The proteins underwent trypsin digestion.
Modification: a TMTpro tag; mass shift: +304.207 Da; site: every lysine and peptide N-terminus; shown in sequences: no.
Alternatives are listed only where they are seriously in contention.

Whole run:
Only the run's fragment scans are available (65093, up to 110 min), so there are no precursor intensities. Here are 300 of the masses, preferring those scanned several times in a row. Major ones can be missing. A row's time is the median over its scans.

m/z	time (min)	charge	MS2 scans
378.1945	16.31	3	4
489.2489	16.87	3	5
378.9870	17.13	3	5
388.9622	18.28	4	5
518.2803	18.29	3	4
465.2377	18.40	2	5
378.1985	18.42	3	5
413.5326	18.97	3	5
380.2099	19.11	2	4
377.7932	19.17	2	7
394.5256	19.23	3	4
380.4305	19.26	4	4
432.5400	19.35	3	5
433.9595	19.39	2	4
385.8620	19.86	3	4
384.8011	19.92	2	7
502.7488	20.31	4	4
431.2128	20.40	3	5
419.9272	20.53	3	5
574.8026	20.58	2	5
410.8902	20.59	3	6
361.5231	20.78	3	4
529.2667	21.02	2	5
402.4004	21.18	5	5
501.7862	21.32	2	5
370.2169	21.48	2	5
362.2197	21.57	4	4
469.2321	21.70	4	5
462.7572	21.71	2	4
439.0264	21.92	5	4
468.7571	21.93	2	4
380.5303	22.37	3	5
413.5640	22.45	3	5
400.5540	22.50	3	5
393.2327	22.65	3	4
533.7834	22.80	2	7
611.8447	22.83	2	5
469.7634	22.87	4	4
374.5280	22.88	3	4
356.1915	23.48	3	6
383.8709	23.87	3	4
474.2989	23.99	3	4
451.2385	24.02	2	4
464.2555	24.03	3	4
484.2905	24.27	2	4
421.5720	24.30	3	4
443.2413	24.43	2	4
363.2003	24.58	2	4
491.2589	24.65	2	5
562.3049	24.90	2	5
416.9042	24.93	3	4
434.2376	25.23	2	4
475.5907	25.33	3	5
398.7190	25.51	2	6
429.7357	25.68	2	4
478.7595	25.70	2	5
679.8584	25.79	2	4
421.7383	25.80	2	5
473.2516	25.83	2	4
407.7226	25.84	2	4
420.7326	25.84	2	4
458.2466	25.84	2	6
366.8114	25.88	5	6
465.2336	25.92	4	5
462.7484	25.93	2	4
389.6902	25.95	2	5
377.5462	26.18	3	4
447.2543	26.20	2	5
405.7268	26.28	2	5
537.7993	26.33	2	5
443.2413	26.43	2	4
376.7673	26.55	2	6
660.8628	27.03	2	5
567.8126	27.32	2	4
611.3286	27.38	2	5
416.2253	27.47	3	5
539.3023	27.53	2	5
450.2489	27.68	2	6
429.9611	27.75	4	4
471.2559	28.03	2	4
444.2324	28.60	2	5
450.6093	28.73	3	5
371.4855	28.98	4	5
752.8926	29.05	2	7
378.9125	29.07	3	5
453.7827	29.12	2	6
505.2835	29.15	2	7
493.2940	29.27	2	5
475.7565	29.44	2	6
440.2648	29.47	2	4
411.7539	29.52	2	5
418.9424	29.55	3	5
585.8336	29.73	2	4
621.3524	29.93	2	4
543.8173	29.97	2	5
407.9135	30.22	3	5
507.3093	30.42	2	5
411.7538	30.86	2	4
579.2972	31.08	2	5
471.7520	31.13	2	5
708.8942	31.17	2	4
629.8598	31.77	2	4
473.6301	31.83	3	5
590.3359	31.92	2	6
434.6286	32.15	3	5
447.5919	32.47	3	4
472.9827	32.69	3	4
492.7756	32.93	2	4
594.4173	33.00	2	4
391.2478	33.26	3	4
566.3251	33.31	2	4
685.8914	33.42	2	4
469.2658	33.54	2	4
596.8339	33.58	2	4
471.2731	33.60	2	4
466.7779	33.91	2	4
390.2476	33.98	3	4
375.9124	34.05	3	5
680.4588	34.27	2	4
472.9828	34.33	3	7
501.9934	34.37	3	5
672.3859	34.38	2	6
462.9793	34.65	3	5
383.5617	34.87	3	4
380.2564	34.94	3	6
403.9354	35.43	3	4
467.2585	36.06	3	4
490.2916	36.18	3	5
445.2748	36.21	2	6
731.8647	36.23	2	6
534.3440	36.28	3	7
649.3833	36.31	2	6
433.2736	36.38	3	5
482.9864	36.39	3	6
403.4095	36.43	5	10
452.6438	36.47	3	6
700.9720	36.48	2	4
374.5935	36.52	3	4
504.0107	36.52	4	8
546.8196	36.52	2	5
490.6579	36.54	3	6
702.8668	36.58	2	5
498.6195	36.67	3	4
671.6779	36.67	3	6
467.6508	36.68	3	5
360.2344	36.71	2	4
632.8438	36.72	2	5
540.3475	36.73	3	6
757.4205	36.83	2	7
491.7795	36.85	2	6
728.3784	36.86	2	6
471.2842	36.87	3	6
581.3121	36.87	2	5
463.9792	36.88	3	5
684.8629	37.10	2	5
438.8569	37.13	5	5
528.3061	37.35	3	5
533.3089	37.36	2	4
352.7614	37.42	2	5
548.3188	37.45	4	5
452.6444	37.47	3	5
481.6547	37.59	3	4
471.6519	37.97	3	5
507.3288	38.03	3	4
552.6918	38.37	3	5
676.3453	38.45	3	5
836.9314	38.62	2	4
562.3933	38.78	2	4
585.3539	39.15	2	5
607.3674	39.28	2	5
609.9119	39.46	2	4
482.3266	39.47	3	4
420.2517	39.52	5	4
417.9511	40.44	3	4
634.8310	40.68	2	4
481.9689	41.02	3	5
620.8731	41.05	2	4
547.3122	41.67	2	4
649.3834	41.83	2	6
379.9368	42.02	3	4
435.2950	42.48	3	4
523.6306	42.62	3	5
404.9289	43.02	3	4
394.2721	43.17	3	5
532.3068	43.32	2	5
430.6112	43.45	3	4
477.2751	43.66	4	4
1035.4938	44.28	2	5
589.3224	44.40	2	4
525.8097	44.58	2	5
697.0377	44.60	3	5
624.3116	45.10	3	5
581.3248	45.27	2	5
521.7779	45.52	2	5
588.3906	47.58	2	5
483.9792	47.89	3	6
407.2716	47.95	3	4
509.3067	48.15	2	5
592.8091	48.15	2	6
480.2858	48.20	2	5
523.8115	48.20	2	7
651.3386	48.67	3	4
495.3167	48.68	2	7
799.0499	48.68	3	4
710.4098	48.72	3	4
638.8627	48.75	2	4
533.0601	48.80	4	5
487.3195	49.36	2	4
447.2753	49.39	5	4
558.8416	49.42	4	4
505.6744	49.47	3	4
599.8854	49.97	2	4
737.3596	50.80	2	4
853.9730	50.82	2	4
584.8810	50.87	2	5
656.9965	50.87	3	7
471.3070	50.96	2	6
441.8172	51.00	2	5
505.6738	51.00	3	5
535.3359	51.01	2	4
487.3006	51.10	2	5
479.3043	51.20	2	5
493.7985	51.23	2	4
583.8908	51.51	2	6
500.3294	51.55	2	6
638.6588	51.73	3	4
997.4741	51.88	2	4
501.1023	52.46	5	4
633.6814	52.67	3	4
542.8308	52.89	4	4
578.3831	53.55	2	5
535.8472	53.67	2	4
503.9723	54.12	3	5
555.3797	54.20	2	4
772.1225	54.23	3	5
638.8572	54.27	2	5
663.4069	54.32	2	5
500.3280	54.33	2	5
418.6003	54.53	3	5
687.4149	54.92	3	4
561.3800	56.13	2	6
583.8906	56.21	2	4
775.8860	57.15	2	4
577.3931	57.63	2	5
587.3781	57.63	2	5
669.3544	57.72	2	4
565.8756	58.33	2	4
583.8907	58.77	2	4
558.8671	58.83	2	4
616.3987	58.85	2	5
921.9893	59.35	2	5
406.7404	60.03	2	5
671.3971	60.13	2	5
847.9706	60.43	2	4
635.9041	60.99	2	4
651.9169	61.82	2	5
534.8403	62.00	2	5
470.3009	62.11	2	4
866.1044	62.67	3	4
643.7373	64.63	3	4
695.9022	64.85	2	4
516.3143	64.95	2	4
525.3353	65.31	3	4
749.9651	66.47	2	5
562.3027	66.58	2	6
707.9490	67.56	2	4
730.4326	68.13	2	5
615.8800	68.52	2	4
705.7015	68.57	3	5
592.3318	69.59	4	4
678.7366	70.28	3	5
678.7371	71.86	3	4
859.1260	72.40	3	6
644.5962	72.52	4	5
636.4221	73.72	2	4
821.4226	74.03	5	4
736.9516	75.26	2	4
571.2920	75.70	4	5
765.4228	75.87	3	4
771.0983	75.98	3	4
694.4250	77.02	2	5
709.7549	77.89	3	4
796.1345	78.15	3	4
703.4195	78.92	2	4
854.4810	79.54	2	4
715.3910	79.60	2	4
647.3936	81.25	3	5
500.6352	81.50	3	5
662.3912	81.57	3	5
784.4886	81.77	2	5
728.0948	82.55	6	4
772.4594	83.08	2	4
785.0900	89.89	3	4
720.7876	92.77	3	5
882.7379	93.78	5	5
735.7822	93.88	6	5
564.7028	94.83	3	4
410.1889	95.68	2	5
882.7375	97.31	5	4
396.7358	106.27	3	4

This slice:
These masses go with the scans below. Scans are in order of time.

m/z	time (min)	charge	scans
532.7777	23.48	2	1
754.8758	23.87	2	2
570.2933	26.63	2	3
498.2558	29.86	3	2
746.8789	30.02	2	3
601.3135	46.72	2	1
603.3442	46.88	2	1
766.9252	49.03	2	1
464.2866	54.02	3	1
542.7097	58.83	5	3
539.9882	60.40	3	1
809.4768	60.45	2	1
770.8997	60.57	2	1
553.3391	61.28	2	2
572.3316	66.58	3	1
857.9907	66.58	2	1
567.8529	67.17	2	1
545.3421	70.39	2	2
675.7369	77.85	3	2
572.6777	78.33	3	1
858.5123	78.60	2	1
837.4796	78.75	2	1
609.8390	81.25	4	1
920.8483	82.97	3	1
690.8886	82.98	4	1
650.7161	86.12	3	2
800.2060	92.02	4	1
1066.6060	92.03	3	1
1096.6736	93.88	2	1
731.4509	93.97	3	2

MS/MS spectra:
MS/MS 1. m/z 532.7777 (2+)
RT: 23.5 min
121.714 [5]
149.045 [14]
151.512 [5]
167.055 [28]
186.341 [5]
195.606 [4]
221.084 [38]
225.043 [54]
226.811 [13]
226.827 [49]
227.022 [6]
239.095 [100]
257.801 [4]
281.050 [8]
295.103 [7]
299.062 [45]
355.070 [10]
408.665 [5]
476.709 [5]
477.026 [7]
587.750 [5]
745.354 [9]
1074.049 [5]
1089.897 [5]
Matched peaks: none made
Putative IDs: no confident match

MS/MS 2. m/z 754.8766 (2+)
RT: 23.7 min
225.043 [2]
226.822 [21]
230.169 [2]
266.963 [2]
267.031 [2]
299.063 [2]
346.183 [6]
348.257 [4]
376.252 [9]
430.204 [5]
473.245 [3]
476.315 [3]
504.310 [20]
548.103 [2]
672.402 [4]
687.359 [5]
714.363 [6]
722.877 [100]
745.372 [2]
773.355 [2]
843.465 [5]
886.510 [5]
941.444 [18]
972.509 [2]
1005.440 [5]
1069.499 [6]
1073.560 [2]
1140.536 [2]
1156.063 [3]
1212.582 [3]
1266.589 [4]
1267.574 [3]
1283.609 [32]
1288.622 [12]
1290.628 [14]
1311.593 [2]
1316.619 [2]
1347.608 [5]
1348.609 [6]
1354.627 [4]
Matched peaks: y9+ 1005.440; b1+ +A 376.252; b2+ +Q 504.310; b4+ +PA 672.402; b6+ +GN 843.465; b7+ +E 972.509; b8+ +T 1073.560; y4-CH4SO+ 473.245; y7-CH4SO+ 773.355; y9-CH4SO+ 941.444; y10-CH4SO+ 1069.499; b10-H2O+ 1316.619; a1+ 348.257; a2+ 476.315; precursor-CH4SO++ 722.877
Putative IDs:
* AQPAGNETM(ox)NR 99%

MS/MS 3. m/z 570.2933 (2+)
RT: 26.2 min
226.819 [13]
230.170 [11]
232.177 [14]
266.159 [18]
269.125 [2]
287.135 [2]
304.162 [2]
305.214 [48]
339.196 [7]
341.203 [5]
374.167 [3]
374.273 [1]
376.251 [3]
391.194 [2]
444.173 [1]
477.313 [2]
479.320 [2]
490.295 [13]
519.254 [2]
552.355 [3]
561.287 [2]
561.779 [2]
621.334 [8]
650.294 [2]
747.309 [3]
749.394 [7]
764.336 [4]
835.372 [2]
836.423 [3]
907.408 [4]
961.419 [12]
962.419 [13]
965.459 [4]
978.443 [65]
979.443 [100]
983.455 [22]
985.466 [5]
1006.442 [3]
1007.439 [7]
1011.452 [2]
Matched peaks: y2+ +ER 304.162; y3+ +S 391.194; y4+ +Q 519.254; y5+ +M 650.294; y6+ +N 764.336; b1+ +A 376.251; b2+ +N 490.295; b3+ +M 621.334; b4+ +Q 749.394; b5+ +S 836.423; y2-NH3+ 287.135; y3-NH3+ 374.167; y6-NH3+ 747.309; precursor-H2O++ 561.287; precursor-NH3++ 561.779; intact tag 305.214
Putative IDs:
* ANMQSER 90%

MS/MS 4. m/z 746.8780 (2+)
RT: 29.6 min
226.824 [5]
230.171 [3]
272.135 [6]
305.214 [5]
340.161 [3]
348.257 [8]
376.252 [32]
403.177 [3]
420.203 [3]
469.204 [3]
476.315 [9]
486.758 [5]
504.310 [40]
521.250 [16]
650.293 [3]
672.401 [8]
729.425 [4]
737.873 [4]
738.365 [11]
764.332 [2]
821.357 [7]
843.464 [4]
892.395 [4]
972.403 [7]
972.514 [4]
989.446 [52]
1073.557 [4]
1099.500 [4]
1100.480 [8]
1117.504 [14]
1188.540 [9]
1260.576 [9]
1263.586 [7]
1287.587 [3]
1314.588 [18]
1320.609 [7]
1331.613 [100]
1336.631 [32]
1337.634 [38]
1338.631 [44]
Against scan 2, the neutral mass is about 16.00 Da lighter. The peaks in common include scan 2's b1+, b2+, b4+, b6+, b7+ and b8+. Shifted by that mass: that scan's y9+ to 989.446.
Matched peaks: y3+ +MNR 420.203; y4+ +T 521.250; y5+ +E 650.293; y6+ +N 764.332; y7+ +G 821.357; y8+ +A 892.395; y9+ +P 989.446; y10+ +Q 1117.504; b1+ +A 376.252; b2+ +Q 504.310; b4+ +PA 672.401; b5+ +G 729.425; b6+ +N 843.464; b7+ +E 972.514; b8+ +T 1073.557; y2-NH3+ 272.135; y3-NH3+ 403.177; y10-H2O+ 1099.500; y10-NH3+ 1100.480; a1+ 348.257; a2+ 476.315; precursor-H2O++ 737.873; precursor-NH3++ 738.365; internal PAGN 340.161; internal PAGNE 469.204; intact tag 305.214
Putative IDs:
* AQPAGNETMNR 99%

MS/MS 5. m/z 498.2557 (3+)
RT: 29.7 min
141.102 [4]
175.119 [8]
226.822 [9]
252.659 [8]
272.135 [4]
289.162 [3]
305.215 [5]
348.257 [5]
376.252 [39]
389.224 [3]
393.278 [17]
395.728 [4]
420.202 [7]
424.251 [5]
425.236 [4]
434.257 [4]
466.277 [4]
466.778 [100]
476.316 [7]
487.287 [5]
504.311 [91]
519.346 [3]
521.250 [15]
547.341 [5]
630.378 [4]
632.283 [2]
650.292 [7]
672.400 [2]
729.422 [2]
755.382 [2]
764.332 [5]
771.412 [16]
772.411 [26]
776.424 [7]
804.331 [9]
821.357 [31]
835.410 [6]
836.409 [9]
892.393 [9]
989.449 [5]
Same neutral mass as scan 4, in a different charge state and at about the same time. Recurring here: scan 4's b5+, y3+, y4+, y5+, y6+, y7+, y8+ and y9+.
Matched peaks: y1+ +R 175.119; y2+ +N 289.162; y3+ +M 420.202; y4+ +T 521.250; y5+ +E 650.292; y6+ +N 764.332; y7+ +G 821.357; y8+ +A 892.393; y9+ +P 989.449; b1+ +A 376.252; b2+ +Q 504.311; b4+ +PA 672.400; b5+ +G 729.422; y2-NH3+ 272.135; y5-H2O+ 632.283; y7-NH3+ 804.331; b2-NH3+ 487.287; a1+ 348.257; a2+ 476.316; intact tag 305.215
Putative IDs:
* AQPAGNETMNR 99%

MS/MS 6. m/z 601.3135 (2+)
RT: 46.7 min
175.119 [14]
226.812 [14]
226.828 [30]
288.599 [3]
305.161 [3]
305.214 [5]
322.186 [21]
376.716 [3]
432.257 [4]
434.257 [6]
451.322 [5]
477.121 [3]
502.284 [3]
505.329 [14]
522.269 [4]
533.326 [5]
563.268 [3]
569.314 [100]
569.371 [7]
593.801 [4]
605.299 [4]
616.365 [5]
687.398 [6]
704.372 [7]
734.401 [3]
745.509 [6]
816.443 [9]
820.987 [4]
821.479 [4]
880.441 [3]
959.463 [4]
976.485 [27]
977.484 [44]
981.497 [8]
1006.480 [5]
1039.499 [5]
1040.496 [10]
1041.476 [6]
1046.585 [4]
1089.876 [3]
Matched peaks: y1+ +R 175.119; y2+ +F 322.186; y4+ +AE 522.269; b1+ +E 434.257; b2+ +V 533.326; b5+ +M(ox)AE 880.441; y2-NH3+ 305.161; y6-CH4SO+ 704.372; b3-CH4SO+ 616.365; b4-CH4SO+ 687.398; b5-CH4SO+ 816.443; a2+ 505.329; precursor-CH4SO++ 569.314; intact tag 305.214
Putative IDs:
* EVM(ox)AEFR 98%

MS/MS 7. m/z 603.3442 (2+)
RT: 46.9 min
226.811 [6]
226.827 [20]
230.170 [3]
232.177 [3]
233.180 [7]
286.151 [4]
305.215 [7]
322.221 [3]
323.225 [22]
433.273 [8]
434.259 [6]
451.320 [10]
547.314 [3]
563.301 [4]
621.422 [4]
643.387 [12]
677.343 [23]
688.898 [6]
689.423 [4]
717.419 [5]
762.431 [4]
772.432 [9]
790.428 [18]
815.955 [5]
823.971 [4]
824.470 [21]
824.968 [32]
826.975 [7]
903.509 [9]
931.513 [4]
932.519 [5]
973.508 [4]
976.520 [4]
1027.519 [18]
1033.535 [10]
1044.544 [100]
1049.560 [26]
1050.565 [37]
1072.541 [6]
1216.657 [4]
Matched peaks: y5+ 643.387; y6+ +E 772.432; b1+ +E 434.259; b2+ +E 563.301; b3+ +N 677.343; b4+ +I 790.428; b5+ +L 903.509; y2-NH3+ 286.151; a4+ 762.431; intact tag 305.215
Putative IDs:
* EENILQR 99%

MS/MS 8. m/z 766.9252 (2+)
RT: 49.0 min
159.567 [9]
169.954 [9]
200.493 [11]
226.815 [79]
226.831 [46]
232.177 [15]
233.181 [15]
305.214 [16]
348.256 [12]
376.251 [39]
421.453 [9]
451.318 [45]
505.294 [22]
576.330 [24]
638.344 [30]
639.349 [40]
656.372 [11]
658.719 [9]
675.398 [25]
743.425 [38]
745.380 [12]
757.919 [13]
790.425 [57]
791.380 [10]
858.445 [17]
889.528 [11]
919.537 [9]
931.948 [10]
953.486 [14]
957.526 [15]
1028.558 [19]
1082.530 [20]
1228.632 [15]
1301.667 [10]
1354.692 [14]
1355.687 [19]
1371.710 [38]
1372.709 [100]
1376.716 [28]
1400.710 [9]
Matched peaks: y1+ +K 451.318; y3+ +YQ(deam) 743.425; y4+ +D 858.445; y5+ +V 957.526; y6+ +A 1028.558; b1+ +A 376.251; b2+ +E 505.294; b3+ +A 576.330; b4+ +V 675.398; b5+ +D 790.425; b6+ +Y 953.486; b7+ +Q(deam) 1082.530; a1+ 348.256; precursor-H2O++ 757.919; intact tag 305.214
Putative IDs:
* AEAVDYQ(deam)K 99%

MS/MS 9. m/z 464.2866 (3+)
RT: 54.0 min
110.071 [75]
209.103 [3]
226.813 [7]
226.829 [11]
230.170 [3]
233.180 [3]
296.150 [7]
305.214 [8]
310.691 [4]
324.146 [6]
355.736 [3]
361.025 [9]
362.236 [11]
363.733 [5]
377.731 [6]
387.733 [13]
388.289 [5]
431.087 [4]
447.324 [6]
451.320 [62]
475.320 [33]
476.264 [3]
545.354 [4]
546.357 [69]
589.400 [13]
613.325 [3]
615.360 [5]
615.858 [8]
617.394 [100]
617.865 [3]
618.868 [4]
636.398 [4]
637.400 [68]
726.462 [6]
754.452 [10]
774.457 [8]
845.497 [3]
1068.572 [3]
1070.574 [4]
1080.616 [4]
Matched peaks: y1+ +K 451.320; y2+ +W 637.400; y3+ +H 774.457; y3++ 387.733; y4+ +A 845.497; b1+ +G 362.236; b2+ +I 475.320; b3+ +A 546.357; b4+ +A 617.394; b5+ +H 754.452; b5++ 377.731; y2-NH3++ 310.691; a2+ 447.324; a4+ 589.400; a5+ 726.462; internal AH 209.103; internal HW-CO 296.150; internal HW 324.146; imm(H) 110.071; intact tag 305.214
Putative IDs:
* GIAAHWK 99%

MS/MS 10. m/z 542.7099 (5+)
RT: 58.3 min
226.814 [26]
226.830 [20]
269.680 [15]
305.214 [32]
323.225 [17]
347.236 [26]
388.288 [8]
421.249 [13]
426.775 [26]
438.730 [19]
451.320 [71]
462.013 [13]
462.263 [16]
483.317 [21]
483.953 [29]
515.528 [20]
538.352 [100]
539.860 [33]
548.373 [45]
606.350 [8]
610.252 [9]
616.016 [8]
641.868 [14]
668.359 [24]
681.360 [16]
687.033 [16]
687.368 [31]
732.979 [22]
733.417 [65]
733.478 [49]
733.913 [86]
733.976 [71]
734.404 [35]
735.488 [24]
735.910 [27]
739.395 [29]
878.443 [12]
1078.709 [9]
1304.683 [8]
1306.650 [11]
Matched peaks: none made
Putative IDs: unknown

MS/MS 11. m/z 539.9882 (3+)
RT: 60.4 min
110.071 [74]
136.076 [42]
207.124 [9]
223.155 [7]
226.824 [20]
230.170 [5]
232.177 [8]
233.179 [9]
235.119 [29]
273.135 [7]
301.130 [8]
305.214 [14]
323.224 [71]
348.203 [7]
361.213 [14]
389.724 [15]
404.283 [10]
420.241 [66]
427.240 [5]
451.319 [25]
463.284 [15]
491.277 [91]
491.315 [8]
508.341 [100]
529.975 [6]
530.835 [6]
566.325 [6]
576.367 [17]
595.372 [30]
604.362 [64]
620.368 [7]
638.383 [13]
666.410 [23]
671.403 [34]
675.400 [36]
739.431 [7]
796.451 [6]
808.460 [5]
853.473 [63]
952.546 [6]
Matched peaks: y1+ +K 451.319; y2+ +G 508.341; y3+ +S 595.372; y4+ +A 666.410; b1+ +V 404.283; b2+ +S 491.315; b3+ +F 638.383; b4+ +T 739.431; b5+ +G 796.451; b6+ +G 853.473; b7+ +V 952.546; b3-H2O+ 620.368; intact tag 305.214
Putative IDs:
* VSFTGGVASGK 99%

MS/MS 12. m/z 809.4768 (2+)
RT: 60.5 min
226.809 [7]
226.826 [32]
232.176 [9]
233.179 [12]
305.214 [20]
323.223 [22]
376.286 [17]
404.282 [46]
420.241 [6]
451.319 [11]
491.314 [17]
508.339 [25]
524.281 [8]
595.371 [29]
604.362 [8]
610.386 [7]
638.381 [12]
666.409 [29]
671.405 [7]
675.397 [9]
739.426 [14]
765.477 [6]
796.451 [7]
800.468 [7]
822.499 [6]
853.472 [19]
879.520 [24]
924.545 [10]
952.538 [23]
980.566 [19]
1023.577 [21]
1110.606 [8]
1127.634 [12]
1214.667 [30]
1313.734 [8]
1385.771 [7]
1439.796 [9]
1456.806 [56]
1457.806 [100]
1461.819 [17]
The same neutral mass as scan 11, in a different charge state and at about the same time. The peaks in common include scan 11's b4+, b5+, b6+, b7+, y1+, y2+, y3+ and y4+.
Matched peaks: y1+ +K 451.319; y2+ +G 508.339; y3+ +S 595.371; y4+ +A 666.409; y5+ +V 765.477; y6+ +G 822.499; y7+ +G 879.520; y8+ +T 980.566; y9+ +F 1127.634; y10+ +S 1214.667; b1+ +V 404.282; b2+ +S 491.314; b3+ +F 638.381; b4+ +T 739.426; b5+ +G 796.451; b6+ +G 853.472; b7+ +V 952.538; b8+ +A 1023.577; b9+ +S 1110.606; a1+ 376.286; a3+ 610.386; a7+ 924.545; precursor-H2O++ 800.468; intact tag 305.214
Putative IDs:
* VSFTGGVASGK 99%

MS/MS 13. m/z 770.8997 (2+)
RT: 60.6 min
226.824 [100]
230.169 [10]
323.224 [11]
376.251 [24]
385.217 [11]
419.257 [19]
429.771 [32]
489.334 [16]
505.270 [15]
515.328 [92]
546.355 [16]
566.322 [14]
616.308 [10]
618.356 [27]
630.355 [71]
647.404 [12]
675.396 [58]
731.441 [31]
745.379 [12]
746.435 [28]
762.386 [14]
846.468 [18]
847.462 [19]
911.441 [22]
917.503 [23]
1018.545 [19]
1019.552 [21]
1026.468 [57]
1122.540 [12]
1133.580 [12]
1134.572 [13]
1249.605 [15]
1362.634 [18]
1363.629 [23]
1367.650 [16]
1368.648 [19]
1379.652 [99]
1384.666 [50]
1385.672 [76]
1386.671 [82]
Matched peaks: y4+ 515.328; y5+ +D 630.355; y6+ +D 745.379; y9+ +FTE 1122.540; b1+ +N 419.257; b2+ +F 566.322; b5+ +TED 911.441; b6+ +D 1026.468; y3-NH3+ 385.217; precursor-NH3++ 762.386
Putative IDs:
* NFTEDDINLR 99%

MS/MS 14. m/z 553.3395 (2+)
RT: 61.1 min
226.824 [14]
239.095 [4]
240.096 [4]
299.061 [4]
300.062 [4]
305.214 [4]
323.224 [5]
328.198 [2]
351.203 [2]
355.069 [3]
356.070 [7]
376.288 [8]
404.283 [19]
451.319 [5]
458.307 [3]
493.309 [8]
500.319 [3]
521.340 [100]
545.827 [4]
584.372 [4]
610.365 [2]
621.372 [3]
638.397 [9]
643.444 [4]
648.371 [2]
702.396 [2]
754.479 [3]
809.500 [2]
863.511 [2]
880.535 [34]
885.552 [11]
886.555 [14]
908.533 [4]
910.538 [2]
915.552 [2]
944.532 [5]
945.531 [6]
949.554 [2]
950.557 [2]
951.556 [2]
Matched peaks: y4+ 458.307; y6+ +PM(ox) 702.396; b1+ +V 404.283; b3+ +PM(ox) 648.371; y3-NH3+ 328.198; y6-CH4SO+ 638.397; b3-CH4SO+ 584.372; b5-CH4SO+ 754.479; a1+ 376.288; precursor-CH4SO++ 521.340; intact tag 305.214
Putative IDs:
* VPM(ox)IGIR 85%

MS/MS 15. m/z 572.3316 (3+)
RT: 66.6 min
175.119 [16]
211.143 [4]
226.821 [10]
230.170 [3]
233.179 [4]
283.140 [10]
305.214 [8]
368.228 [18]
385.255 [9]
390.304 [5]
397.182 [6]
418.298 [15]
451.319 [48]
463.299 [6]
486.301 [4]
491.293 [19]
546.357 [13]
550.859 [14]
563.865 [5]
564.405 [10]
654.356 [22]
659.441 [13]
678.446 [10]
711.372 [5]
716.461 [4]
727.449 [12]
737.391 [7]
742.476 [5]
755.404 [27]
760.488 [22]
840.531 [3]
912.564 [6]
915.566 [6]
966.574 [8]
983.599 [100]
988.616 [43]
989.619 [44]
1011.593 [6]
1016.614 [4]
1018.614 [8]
Matched peaks: y1+ +K 451.319; y2+ +I 564.405; y3+ +N 678.446; b1+ +W 491.293; b2+ +Y 654.356; b3+ +T 755.404; b3-H2O+ 737.391; a1+ 463.299; internal PGQ 283.140; internal PGQN 397.182; intact tag 305.214
Putative IDs:
* WYTPGQNIK 99%

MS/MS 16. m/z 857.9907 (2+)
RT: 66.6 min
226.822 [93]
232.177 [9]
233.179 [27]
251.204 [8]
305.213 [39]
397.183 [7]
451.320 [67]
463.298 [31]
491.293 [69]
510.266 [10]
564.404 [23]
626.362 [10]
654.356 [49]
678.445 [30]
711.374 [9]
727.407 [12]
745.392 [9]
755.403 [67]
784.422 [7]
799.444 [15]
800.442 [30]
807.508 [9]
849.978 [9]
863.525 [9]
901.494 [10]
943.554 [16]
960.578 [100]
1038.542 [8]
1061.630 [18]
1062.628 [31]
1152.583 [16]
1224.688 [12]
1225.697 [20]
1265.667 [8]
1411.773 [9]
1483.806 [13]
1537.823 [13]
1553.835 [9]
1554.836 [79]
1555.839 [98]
The same neutral mass as scan 15, in a different charge state and at about the same time. Recurring here: scan 15's b1+, b2+, b3+, y1+, y2+ and y3+.
Matched peaks: y1+ +K 451.320; y2+ +I 564.404; y3+ +N 678.445; y5+ +GQ 863.525; y6+ +P 960.578; y7+ +T 1061.630; y8+ +Y 1224.688; b1+ +W 491.293; b2+ +Y 654.356; b3+ +T 755.403; y6-NH3+ 943.554; a1+ 463.298; a2+ 626.362; a3+ 727.407; internal PGQN 397.183; internal PGQNI 510.266; intact tag 305.213
Putative IDs:
* WYTPGQNIK 99%

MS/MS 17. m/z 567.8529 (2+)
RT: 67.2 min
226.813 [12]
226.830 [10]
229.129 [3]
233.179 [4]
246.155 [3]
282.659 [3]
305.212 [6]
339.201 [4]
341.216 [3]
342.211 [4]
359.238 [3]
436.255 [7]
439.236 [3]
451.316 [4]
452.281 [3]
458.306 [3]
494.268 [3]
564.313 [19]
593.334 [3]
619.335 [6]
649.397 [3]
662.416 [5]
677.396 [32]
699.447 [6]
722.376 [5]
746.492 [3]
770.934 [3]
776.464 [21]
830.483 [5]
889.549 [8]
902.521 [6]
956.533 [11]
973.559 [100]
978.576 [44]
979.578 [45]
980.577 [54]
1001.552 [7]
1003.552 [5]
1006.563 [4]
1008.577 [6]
Matched peaks: y2+ +AR 246.155; y3+ +L 359.238; y4+ +V 458.306; y6+ +QL 699.447; b1+ +M 436.255; b2+ +Q 564.313; b3+ +L 677.396; b4+ +V 776.464; b5+ +L 889.549; y2-NH3+ 229.129; y3-NH3+ 342.211; a3+ 649.397; internal QLV 341.216; intact tag 305.212
Putative IDs:
* MQLVLAR 99%

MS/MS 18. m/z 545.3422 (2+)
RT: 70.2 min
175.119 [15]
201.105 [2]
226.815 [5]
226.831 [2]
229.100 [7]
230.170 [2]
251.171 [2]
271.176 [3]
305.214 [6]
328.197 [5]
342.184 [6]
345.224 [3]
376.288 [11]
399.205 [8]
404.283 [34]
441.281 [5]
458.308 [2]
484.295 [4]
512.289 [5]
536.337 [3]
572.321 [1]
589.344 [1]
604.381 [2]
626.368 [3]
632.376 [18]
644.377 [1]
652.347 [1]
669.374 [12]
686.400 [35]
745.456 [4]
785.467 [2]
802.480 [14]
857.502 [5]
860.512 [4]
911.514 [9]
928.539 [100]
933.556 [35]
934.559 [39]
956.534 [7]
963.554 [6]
Compared with scan 14, this peptide measures about 15.99 Da lighter. Shared peaks include that scan's b1+ and y4+. Moved by the same mass: that scan's b3+ to 632.376, y6+ to 686.400.
Matched peaks: y1+ +R 175.119; y3+ +GI 345.224; y4+ +I 458.308; y5+ +M 589.344; y6+ +P 686.400; b1+ +V 404.283; b3+ +PM 632.376; b4+ +I 745.456; b5+ +G 802.480; y2-NH3+ 271.176; y3-NH3+ 328.197; y4-NH3+ 441.281; y5-NH3+ 572.321; y6-NH3+ 669.374; a1+ 376.288; a3+ 604.381; precursor-H2O++ 536.337; internal PMI 342.184; internal PMIG 399.205; internal PMIGI 512.289; intact tag 305.214
Putative IDs:
* VPMIGIR 99%

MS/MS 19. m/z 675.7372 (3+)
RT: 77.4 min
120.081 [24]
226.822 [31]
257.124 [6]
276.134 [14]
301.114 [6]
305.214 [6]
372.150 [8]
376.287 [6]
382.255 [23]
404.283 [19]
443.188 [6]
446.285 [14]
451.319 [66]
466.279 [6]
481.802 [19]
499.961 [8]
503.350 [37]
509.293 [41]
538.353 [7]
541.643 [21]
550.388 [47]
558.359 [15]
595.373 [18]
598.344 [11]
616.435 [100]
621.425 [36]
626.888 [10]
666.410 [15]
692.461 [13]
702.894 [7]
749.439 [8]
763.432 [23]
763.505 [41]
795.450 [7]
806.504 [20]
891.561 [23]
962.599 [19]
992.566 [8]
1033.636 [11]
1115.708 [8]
Matched peaks: y1+ +K 451.319; y2+ +V 550.388; y3+ +A 621.425; y4+ +A 692.461; y5+ +N 806.504; y7+ +N(deam)A 992.566; b1+ +V 404.283; b2+ +V 503.350; b3+ +L 616.435; b4+ +F 763.505; b5+ +Q 891.561; b6+ +A 962.599; b7+ +A 1033.636; a1+ 376.287; internal ANA 257.124; internal FQ 276.134; internal N(deam)AN 301.114; internal AN(deam)AN 372.150; imm(F) 120.081; intact tag 305.214
Putative IDs:
* VVLFQAAN(deam)ANAAVK 95%

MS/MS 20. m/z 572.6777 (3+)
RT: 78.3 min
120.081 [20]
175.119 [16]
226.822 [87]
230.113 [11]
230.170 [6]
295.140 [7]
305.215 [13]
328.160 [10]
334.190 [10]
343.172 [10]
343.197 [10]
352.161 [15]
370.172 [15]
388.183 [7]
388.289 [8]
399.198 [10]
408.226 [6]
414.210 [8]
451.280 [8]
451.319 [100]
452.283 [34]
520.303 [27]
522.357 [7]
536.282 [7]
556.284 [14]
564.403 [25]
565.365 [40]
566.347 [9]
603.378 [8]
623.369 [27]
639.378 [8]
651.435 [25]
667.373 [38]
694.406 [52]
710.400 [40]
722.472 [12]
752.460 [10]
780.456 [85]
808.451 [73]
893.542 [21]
Matched peaks: y1+ +K 451.319; y2+ +L 564.403; y3+ +S 651.435; y4+ +A 722.472; b1+ +F 452.283; b2+ +I 565.365; b3+ +E 694.406; b4+ +N 808.451; a4+ 780.456; imm(F) 120.081; intact tag 305.215
Putative IDs:
* FIENVSASLK 99%

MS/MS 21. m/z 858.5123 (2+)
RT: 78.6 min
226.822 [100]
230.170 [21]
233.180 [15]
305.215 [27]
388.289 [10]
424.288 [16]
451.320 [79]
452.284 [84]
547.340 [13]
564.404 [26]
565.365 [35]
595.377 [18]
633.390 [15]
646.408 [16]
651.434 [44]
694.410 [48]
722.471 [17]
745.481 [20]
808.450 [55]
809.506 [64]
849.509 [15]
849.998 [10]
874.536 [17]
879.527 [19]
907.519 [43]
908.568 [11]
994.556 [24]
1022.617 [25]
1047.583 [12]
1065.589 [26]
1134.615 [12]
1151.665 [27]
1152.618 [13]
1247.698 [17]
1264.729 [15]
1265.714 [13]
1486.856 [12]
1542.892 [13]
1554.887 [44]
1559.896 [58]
Same neutral mass as scan 20, at another charge and at about the same time. Shared peaks include scan 20's b1+, b2+, b3+, b4+, y1+, y2+, y3+ and y4+.
Matched peaks: y1+ +K 451.320; y2+ +L 564.404; y3+ +S 651.434; y4+ +A 722.471; y5+ +S 809.506; y6+ +V 908.568; y7+ +N 1022.617; y8+ +E 1151.665; y9+ +I 1264.729; b1+ +F 452.284; b2+ +I 565.365; b3+ +E 694.410; b4+ +N 808.450; b5+ +V 907.519; b6+ +S 994.556; b7+ +A 1065.589; b8+ +S 1152.618; b9+ +L 1265.714; b7-H2O+ 1047.583; b8-H2O+ 1134.615; b9-H2O+ 1247.698; a1+ 424.288; a5+ 879.527; precursor-H2O++ 849.509; precursor-NH3++ 849.998; intact tag 305.215
Putative IDs:
* FIENVSASLK 99%

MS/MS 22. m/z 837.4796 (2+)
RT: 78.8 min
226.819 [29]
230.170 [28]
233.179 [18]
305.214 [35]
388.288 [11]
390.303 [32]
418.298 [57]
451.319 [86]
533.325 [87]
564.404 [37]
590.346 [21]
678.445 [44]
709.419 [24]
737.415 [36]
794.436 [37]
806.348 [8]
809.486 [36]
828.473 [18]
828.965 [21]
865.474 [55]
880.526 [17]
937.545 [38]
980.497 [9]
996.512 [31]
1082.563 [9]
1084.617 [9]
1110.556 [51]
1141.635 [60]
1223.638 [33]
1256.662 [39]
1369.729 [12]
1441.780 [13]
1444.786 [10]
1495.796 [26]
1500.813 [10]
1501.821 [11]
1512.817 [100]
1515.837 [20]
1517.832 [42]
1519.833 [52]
Matched peaks: y1+ +K 451.319; y2+ +L 564.404; y3+ +N 678.445; y4+ +M 809.486; y5+ +A 880.526; y6+ +G 937.545; y7+ +F 1084.617; y8+ +G 1141.635; y9+ +D 1256.662; b1+ +I 418.298; b2+ +D 533.325; b3+ +G 590.346; b4+ +F 737.415; b5+ +G 794.436; b6+ +A 865.474; b7+ +M 996.512; b8+ +N 1110.556; b9+ +L 1223.638; a1+ 390.303; a4+ 709.419; a8+ 1082.563; precursor-H2O++ 828.473; precursor-NH3++ 828.965; intact tag 305.214
Putative IDs:
* IDGFGAMNLK 99%

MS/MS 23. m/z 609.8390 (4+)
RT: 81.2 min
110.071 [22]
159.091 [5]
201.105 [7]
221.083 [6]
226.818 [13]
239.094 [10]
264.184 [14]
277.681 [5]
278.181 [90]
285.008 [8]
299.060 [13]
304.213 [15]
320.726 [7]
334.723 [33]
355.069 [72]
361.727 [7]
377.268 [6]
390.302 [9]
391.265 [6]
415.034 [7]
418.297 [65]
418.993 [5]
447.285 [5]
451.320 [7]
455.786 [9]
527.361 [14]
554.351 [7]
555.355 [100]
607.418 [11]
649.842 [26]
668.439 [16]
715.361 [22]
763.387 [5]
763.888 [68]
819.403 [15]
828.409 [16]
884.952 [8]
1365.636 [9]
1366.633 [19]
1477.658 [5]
Matched peaks: y2+ +KR 607.418; y2++ 304.213; y3++ +D 361.727; y8++ 649.842; y9++ +M 715.361; y10++ +P 763.888; y11++ +E 828.409; y12++ +I 884.952; b1+ +L 418.297; b2+ +H 555.355; b2++ 278.181; b3+ +I 668.439; b3++ 334.723; b4++ +I 391.265; b5++ +E 455.786; y11-H2O++ 819.403; a1+ 390.302; a2+ 527.361; imm(H) 110.071; imm(W) 159.091
Putative IDs:
* LHIIEPMGFAWDDKR 99%

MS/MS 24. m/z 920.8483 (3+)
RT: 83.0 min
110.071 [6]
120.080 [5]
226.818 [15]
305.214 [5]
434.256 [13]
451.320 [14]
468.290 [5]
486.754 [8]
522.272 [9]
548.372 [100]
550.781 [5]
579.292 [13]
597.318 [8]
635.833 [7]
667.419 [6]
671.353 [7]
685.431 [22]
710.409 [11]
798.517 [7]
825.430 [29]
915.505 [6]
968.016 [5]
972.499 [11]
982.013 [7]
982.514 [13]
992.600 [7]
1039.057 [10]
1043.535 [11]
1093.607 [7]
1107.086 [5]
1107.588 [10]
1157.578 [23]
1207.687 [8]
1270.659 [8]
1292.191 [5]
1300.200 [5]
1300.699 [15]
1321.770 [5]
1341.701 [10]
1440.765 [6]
Matched peaks: y1+ +K 451.320; y2+ +P 548.372; y3+ +H 685.431; y4+ +L 798.517; y5++ +H 468.290; y6+ +G 992.600; y8+ +NT 1207.687; b1+ +E 434.256; b2+ +Y 597.318; b3+ +L 710.409; b4+ +D 825.430; b5+ +F 972.499; b6+ +A 1043.535; b8+ +GG 1157.578; b9+ +I 1270.659; b10+ +A 1341.701; b11+ +V 1440.765; b16++ 982.013; b18++ +LH 1107.086; y3-H2O+ 667.419; imm(H) 110.071; imm(F) 120.080; intact tag 305.214; b16++ M+1 982.514; b18++ M+1 1107.588
Putative IDs:
* EYLDFAGGIAVLNTGHLHPK 99%

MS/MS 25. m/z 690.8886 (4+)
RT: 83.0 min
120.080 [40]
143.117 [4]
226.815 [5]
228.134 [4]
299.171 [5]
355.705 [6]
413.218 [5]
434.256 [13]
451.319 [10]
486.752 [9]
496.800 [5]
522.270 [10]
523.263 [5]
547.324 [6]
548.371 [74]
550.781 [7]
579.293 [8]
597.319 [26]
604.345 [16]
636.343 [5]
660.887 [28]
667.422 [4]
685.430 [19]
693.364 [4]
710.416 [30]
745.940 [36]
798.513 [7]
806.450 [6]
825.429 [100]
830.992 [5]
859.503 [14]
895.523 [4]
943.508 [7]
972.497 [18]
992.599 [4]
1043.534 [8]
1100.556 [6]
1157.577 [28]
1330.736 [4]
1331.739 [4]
Same neutral mass as scan 24, at another charge and at about the same time. Recurring here: scan 24's b5+, b6+, b8+, y1+, y2+, y3+, y4+ and y6+.
Matched peaks: y1+ +K 451.319; y2+ +P 548.371; y3+ +H 685.430; y4+ +L 798.513; y6+ +GH 992.599; y6++ 496.800; y7++ +T 547.324; y8++ +N 604.345; y9++ +L 660.887; y11++ +AV 745.940; y13++ +GI 830.992; y14++ +G 859.503; b1+ +E 434.256; b2+ +Y 597.319; b4+ +LD 825.429; b5+ +F 972.497; b6+ +A 1043.534; b7+ +G 1100.556; b8+ +G 1157.577; y3-H2O+ 667.422; internal LN 228.134; internal AGGI 299.171; imm(F) 120.080
Putative IDs:
* EYLDFAGGIAVLNTGHLHPK 99%

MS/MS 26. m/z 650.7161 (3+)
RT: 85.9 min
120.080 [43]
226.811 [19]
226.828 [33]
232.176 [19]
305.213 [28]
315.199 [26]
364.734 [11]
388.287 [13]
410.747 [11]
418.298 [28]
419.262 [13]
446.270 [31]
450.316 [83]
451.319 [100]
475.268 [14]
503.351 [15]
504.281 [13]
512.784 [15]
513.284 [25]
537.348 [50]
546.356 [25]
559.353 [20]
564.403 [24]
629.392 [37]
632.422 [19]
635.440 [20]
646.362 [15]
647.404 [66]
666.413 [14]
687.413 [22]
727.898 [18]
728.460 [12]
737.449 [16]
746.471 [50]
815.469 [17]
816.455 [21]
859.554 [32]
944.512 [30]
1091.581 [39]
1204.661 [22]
Matched peaks: y4+ 446.270; y5+ +L 559.353; y6+ +Q 687.413; y7+ +Q(deam) 816.455; y8+ +Q 944.512; y9+ +F 1091.581; y10+ +L 1204.661; b1+ +L 418.298; b2+ +Q 546.356; b3+ +T 647.404; b4+ +V 746.471; b5+ +L 859.554; b3-H2O+ 629.392; b4-H2O+ 728.460; imm(F) 120.080; intact tag 305.213
Putative IDs:
* LQTVLFQQ(deam)QLGTLR 55%
* LQTVLFQ(deam)QQLGTLR 45%
These differ only in where the modification sits.

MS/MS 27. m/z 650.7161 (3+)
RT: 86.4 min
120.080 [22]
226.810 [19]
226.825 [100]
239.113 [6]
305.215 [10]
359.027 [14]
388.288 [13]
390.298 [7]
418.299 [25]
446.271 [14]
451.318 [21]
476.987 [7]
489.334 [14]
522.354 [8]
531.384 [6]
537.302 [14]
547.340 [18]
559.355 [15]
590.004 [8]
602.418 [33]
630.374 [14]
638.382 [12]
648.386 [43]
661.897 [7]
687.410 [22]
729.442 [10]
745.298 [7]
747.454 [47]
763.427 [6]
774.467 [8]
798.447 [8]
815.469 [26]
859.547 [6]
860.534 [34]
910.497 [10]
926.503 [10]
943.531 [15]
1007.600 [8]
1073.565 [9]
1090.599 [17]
Matched peaks: y4+ 446.271; y5+ +L 559.355; y6+ +Q 687.410; y7+ +Q 815.469; y8+ +Q 943.531; y9+ +F 1090.599; b1+ +L 418.299; b2+ +Q(deam) 547.340; b3+ +T 648.386; b4+ +V 747.454; b5+ +L 860.534; b6+ +F 1007.600; y7-NH3+ 798.447; y8-NH3+ 926.503; y9-NH3+ 1073.565; b3-H2O+ 630.374; b4-H2O+ 729.442; a1+ 390.298; imm(F) 120.080; intact tag 305.215
Putative IDs:
* LQ(deam)TVLFQQQLGTLR 99%

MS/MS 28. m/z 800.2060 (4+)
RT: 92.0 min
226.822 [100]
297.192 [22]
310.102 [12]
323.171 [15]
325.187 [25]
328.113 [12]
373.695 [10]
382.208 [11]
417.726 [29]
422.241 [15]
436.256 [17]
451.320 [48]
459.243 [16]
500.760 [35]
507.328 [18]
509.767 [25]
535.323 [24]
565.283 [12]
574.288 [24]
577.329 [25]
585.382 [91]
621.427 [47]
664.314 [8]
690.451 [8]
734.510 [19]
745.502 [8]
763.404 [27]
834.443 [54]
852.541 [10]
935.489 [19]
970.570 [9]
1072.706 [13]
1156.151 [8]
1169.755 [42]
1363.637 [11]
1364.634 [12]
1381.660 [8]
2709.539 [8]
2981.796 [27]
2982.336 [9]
Matched peaks: y1+ +K 451.320; y3+ +GI 621.427; y4+ +L 734.510; y7+ +PQI 1072.706; y8+ +P 1169.755; y8++ 585.382; y10++ +PL 690.451; y14++ 852.541; b3+ +SAN 577.329; b4+ +W 763.404; b5+ +A 834.443; b6+ +T 935.489; b10+ 1381.660; b10-H2O+ 1363.637; b10-NH3+ 1364.634; internal PPQ 323.171; internal LPGG 325.187; internal PGGLP 422.241; internal LPPQ 436.256; internal PGGLPL 535.323
Putative IDs:
* SANWATTEESLPGGLPLPPQILGIK 99%

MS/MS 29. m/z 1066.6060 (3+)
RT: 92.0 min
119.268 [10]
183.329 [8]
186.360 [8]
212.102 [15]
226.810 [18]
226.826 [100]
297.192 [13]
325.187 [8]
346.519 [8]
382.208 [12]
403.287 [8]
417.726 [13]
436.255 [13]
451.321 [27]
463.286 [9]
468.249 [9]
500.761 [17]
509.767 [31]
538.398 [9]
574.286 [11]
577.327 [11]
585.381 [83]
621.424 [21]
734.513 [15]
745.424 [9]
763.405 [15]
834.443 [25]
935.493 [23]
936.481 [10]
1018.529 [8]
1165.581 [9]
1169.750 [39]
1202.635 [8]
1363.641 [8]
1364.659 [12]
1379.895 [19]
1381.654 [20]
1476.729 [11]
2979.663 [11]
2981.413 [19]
The same neutral mass as scan 28, at another charge and at about the same time. Recurring here: that scan's b5+, b6+, b10+, y1+, y3+, y4+, y8+ and y8++.
Matched peaks: y1+ +K 451.321; y3+ +GI 621.424; y4+ +L 734.513; y8+ 1169.750; y8++ 585.381; y10+ +PL 1379.895; b2+ +SA 463.286; b3+ +N 577.327; b4+ +W 763.405; b5+ +A 834.443; b6+ +T 935.493; b8+ +TE 1165.581; b10+ +ES 1381.654; b7-H2O+ 1018.529; b10-H2O+ 1363.641; b11-H2O+ 1476.729; internal PGG 212.102; internal LPGG 325.187; internal LPPQ 436.255
Putative IDs:
* SANWATTEESLPGGLPLPPQILGIK 99%

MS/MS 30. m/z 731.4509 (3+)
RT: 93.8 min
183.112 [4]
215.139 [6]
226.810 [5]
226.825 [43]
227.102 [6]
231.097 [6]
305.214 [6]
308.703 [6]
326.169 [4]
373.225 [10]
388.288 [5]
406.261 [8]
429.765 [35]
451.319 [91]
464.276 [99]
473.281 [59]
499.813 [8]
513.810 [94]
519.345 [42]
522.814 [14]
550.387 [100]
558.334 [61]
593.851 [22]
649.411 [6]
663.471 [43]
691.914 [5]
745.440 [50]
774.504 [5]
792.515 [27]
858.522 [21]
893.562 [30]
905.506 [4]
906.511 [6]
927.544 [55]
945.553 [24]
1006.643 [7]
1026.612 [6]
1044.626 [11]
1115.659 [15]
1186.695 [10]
Matched peaks: y1+ +K 451.319; y2+ +V 550.387; y3+ +I 663.471; y4+ +E 792.515; y5+ +T 893.562; y6+ +L 1006.643; b1+ +T 406.261; b2+ +L 519.345; b4+ +PE 745.440; b5+ +L 858.522; b6+ +S 945.553; b7+ +V 1044.626; b8+ +A 1115.659; b9+ +A 1186.695; y4-H2O+ 774.504; b6-H2O+ 927.544; b7-H2O+ 1026.612; internal LT 215.139; internal PE 227.102; internal TE 231.097; intact tag 305.214
Putative IDs:
* TLPELSVAALTEIVK 99%

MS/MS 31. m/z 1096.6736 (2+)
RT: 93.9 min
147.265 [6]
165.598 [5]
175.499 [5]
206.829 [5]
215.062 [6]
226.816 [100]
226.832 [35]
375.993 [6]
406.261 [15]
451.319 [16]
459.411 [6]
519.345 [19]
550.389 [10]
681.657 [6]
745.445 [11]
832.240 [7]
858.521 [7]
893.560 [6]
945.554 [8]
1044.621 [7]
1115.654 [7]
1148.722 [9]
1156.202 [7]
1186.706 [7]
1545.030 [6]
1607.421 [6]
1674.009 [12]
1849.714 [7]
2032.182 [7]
The same neutral mass as scan 30, in a different charge state and at about the same time. The peaks in common include scan 30's b5+, b6+, b7+, b8+, b9+, y1+, y2+ and y5+.
Matched peaks: y1+ +K 451.319; y2+ +V 550.389; y5+ +TEI 893.560; y8+ +AAL 1148.722; y13+ 1674.009; b1+ +T 406.261; b2+ +L 519.345; b4+ +PE 745.445; b5+ +L 858.521; b6+ +S 945.554; b7+ +V 1044.621; b8+ +A 1115.654; b9+ +A 1186.706
Putative IDs:
* TLPELSVAALTEIVK 99%

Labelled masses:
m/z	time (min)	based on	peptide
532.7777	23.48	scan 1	unlabelled
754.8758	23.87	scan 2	AQPAGNETM(ox)NR
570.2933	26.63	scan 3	ANMQSER
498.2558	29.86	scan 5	AQPAGNETMNR
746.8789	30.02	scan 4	AQPAGNETMNR
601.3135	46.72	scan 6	EVM(ox)AEFR
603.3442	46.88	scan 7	EENILQR
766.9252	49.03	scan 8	AEAVDYQ(deam)K
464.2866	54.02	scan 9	GIAAHWK
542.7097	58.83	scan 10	unlabelled
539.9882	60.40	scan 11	VSFTGGVASGK
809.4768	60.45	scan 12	VSFTGGVASGK
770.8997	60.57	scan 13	NFTEDDINLR
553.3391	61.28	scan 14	VPM(ox)IGIR
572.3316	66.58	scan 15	WYTPGQNIK
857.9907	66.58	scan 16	WYTPGQNIK
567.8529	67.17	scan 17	MQLVLAR
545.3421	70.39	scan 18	VPMIGIR
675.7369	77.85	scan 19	VVLFQAAN(deam)ANAAVK
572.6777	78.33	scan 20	FIENVSASLK
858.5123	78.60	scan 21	FIENVSASLK
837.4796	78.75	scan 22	IDGFGAMNLK
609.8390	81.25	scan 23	LHIIEPMGFAWDDKR
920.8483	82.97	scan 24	EYLDFAGGIAVLNTGHLHPK
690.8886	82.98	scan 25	EYLDFAGGIAVLNTGHLHPK
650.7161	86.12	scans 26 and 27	LQ(deam)TVLFQQQLGTLR
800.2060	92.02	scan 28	SANWATTEESLPGGLPLPPQILGIK
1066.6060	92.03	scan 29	SANWATTEESLPGGLPLPPQILGIK
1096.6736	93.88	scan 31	TLPELSVAALTEIVK
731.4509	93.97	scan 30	TLPELSVAALTEIVK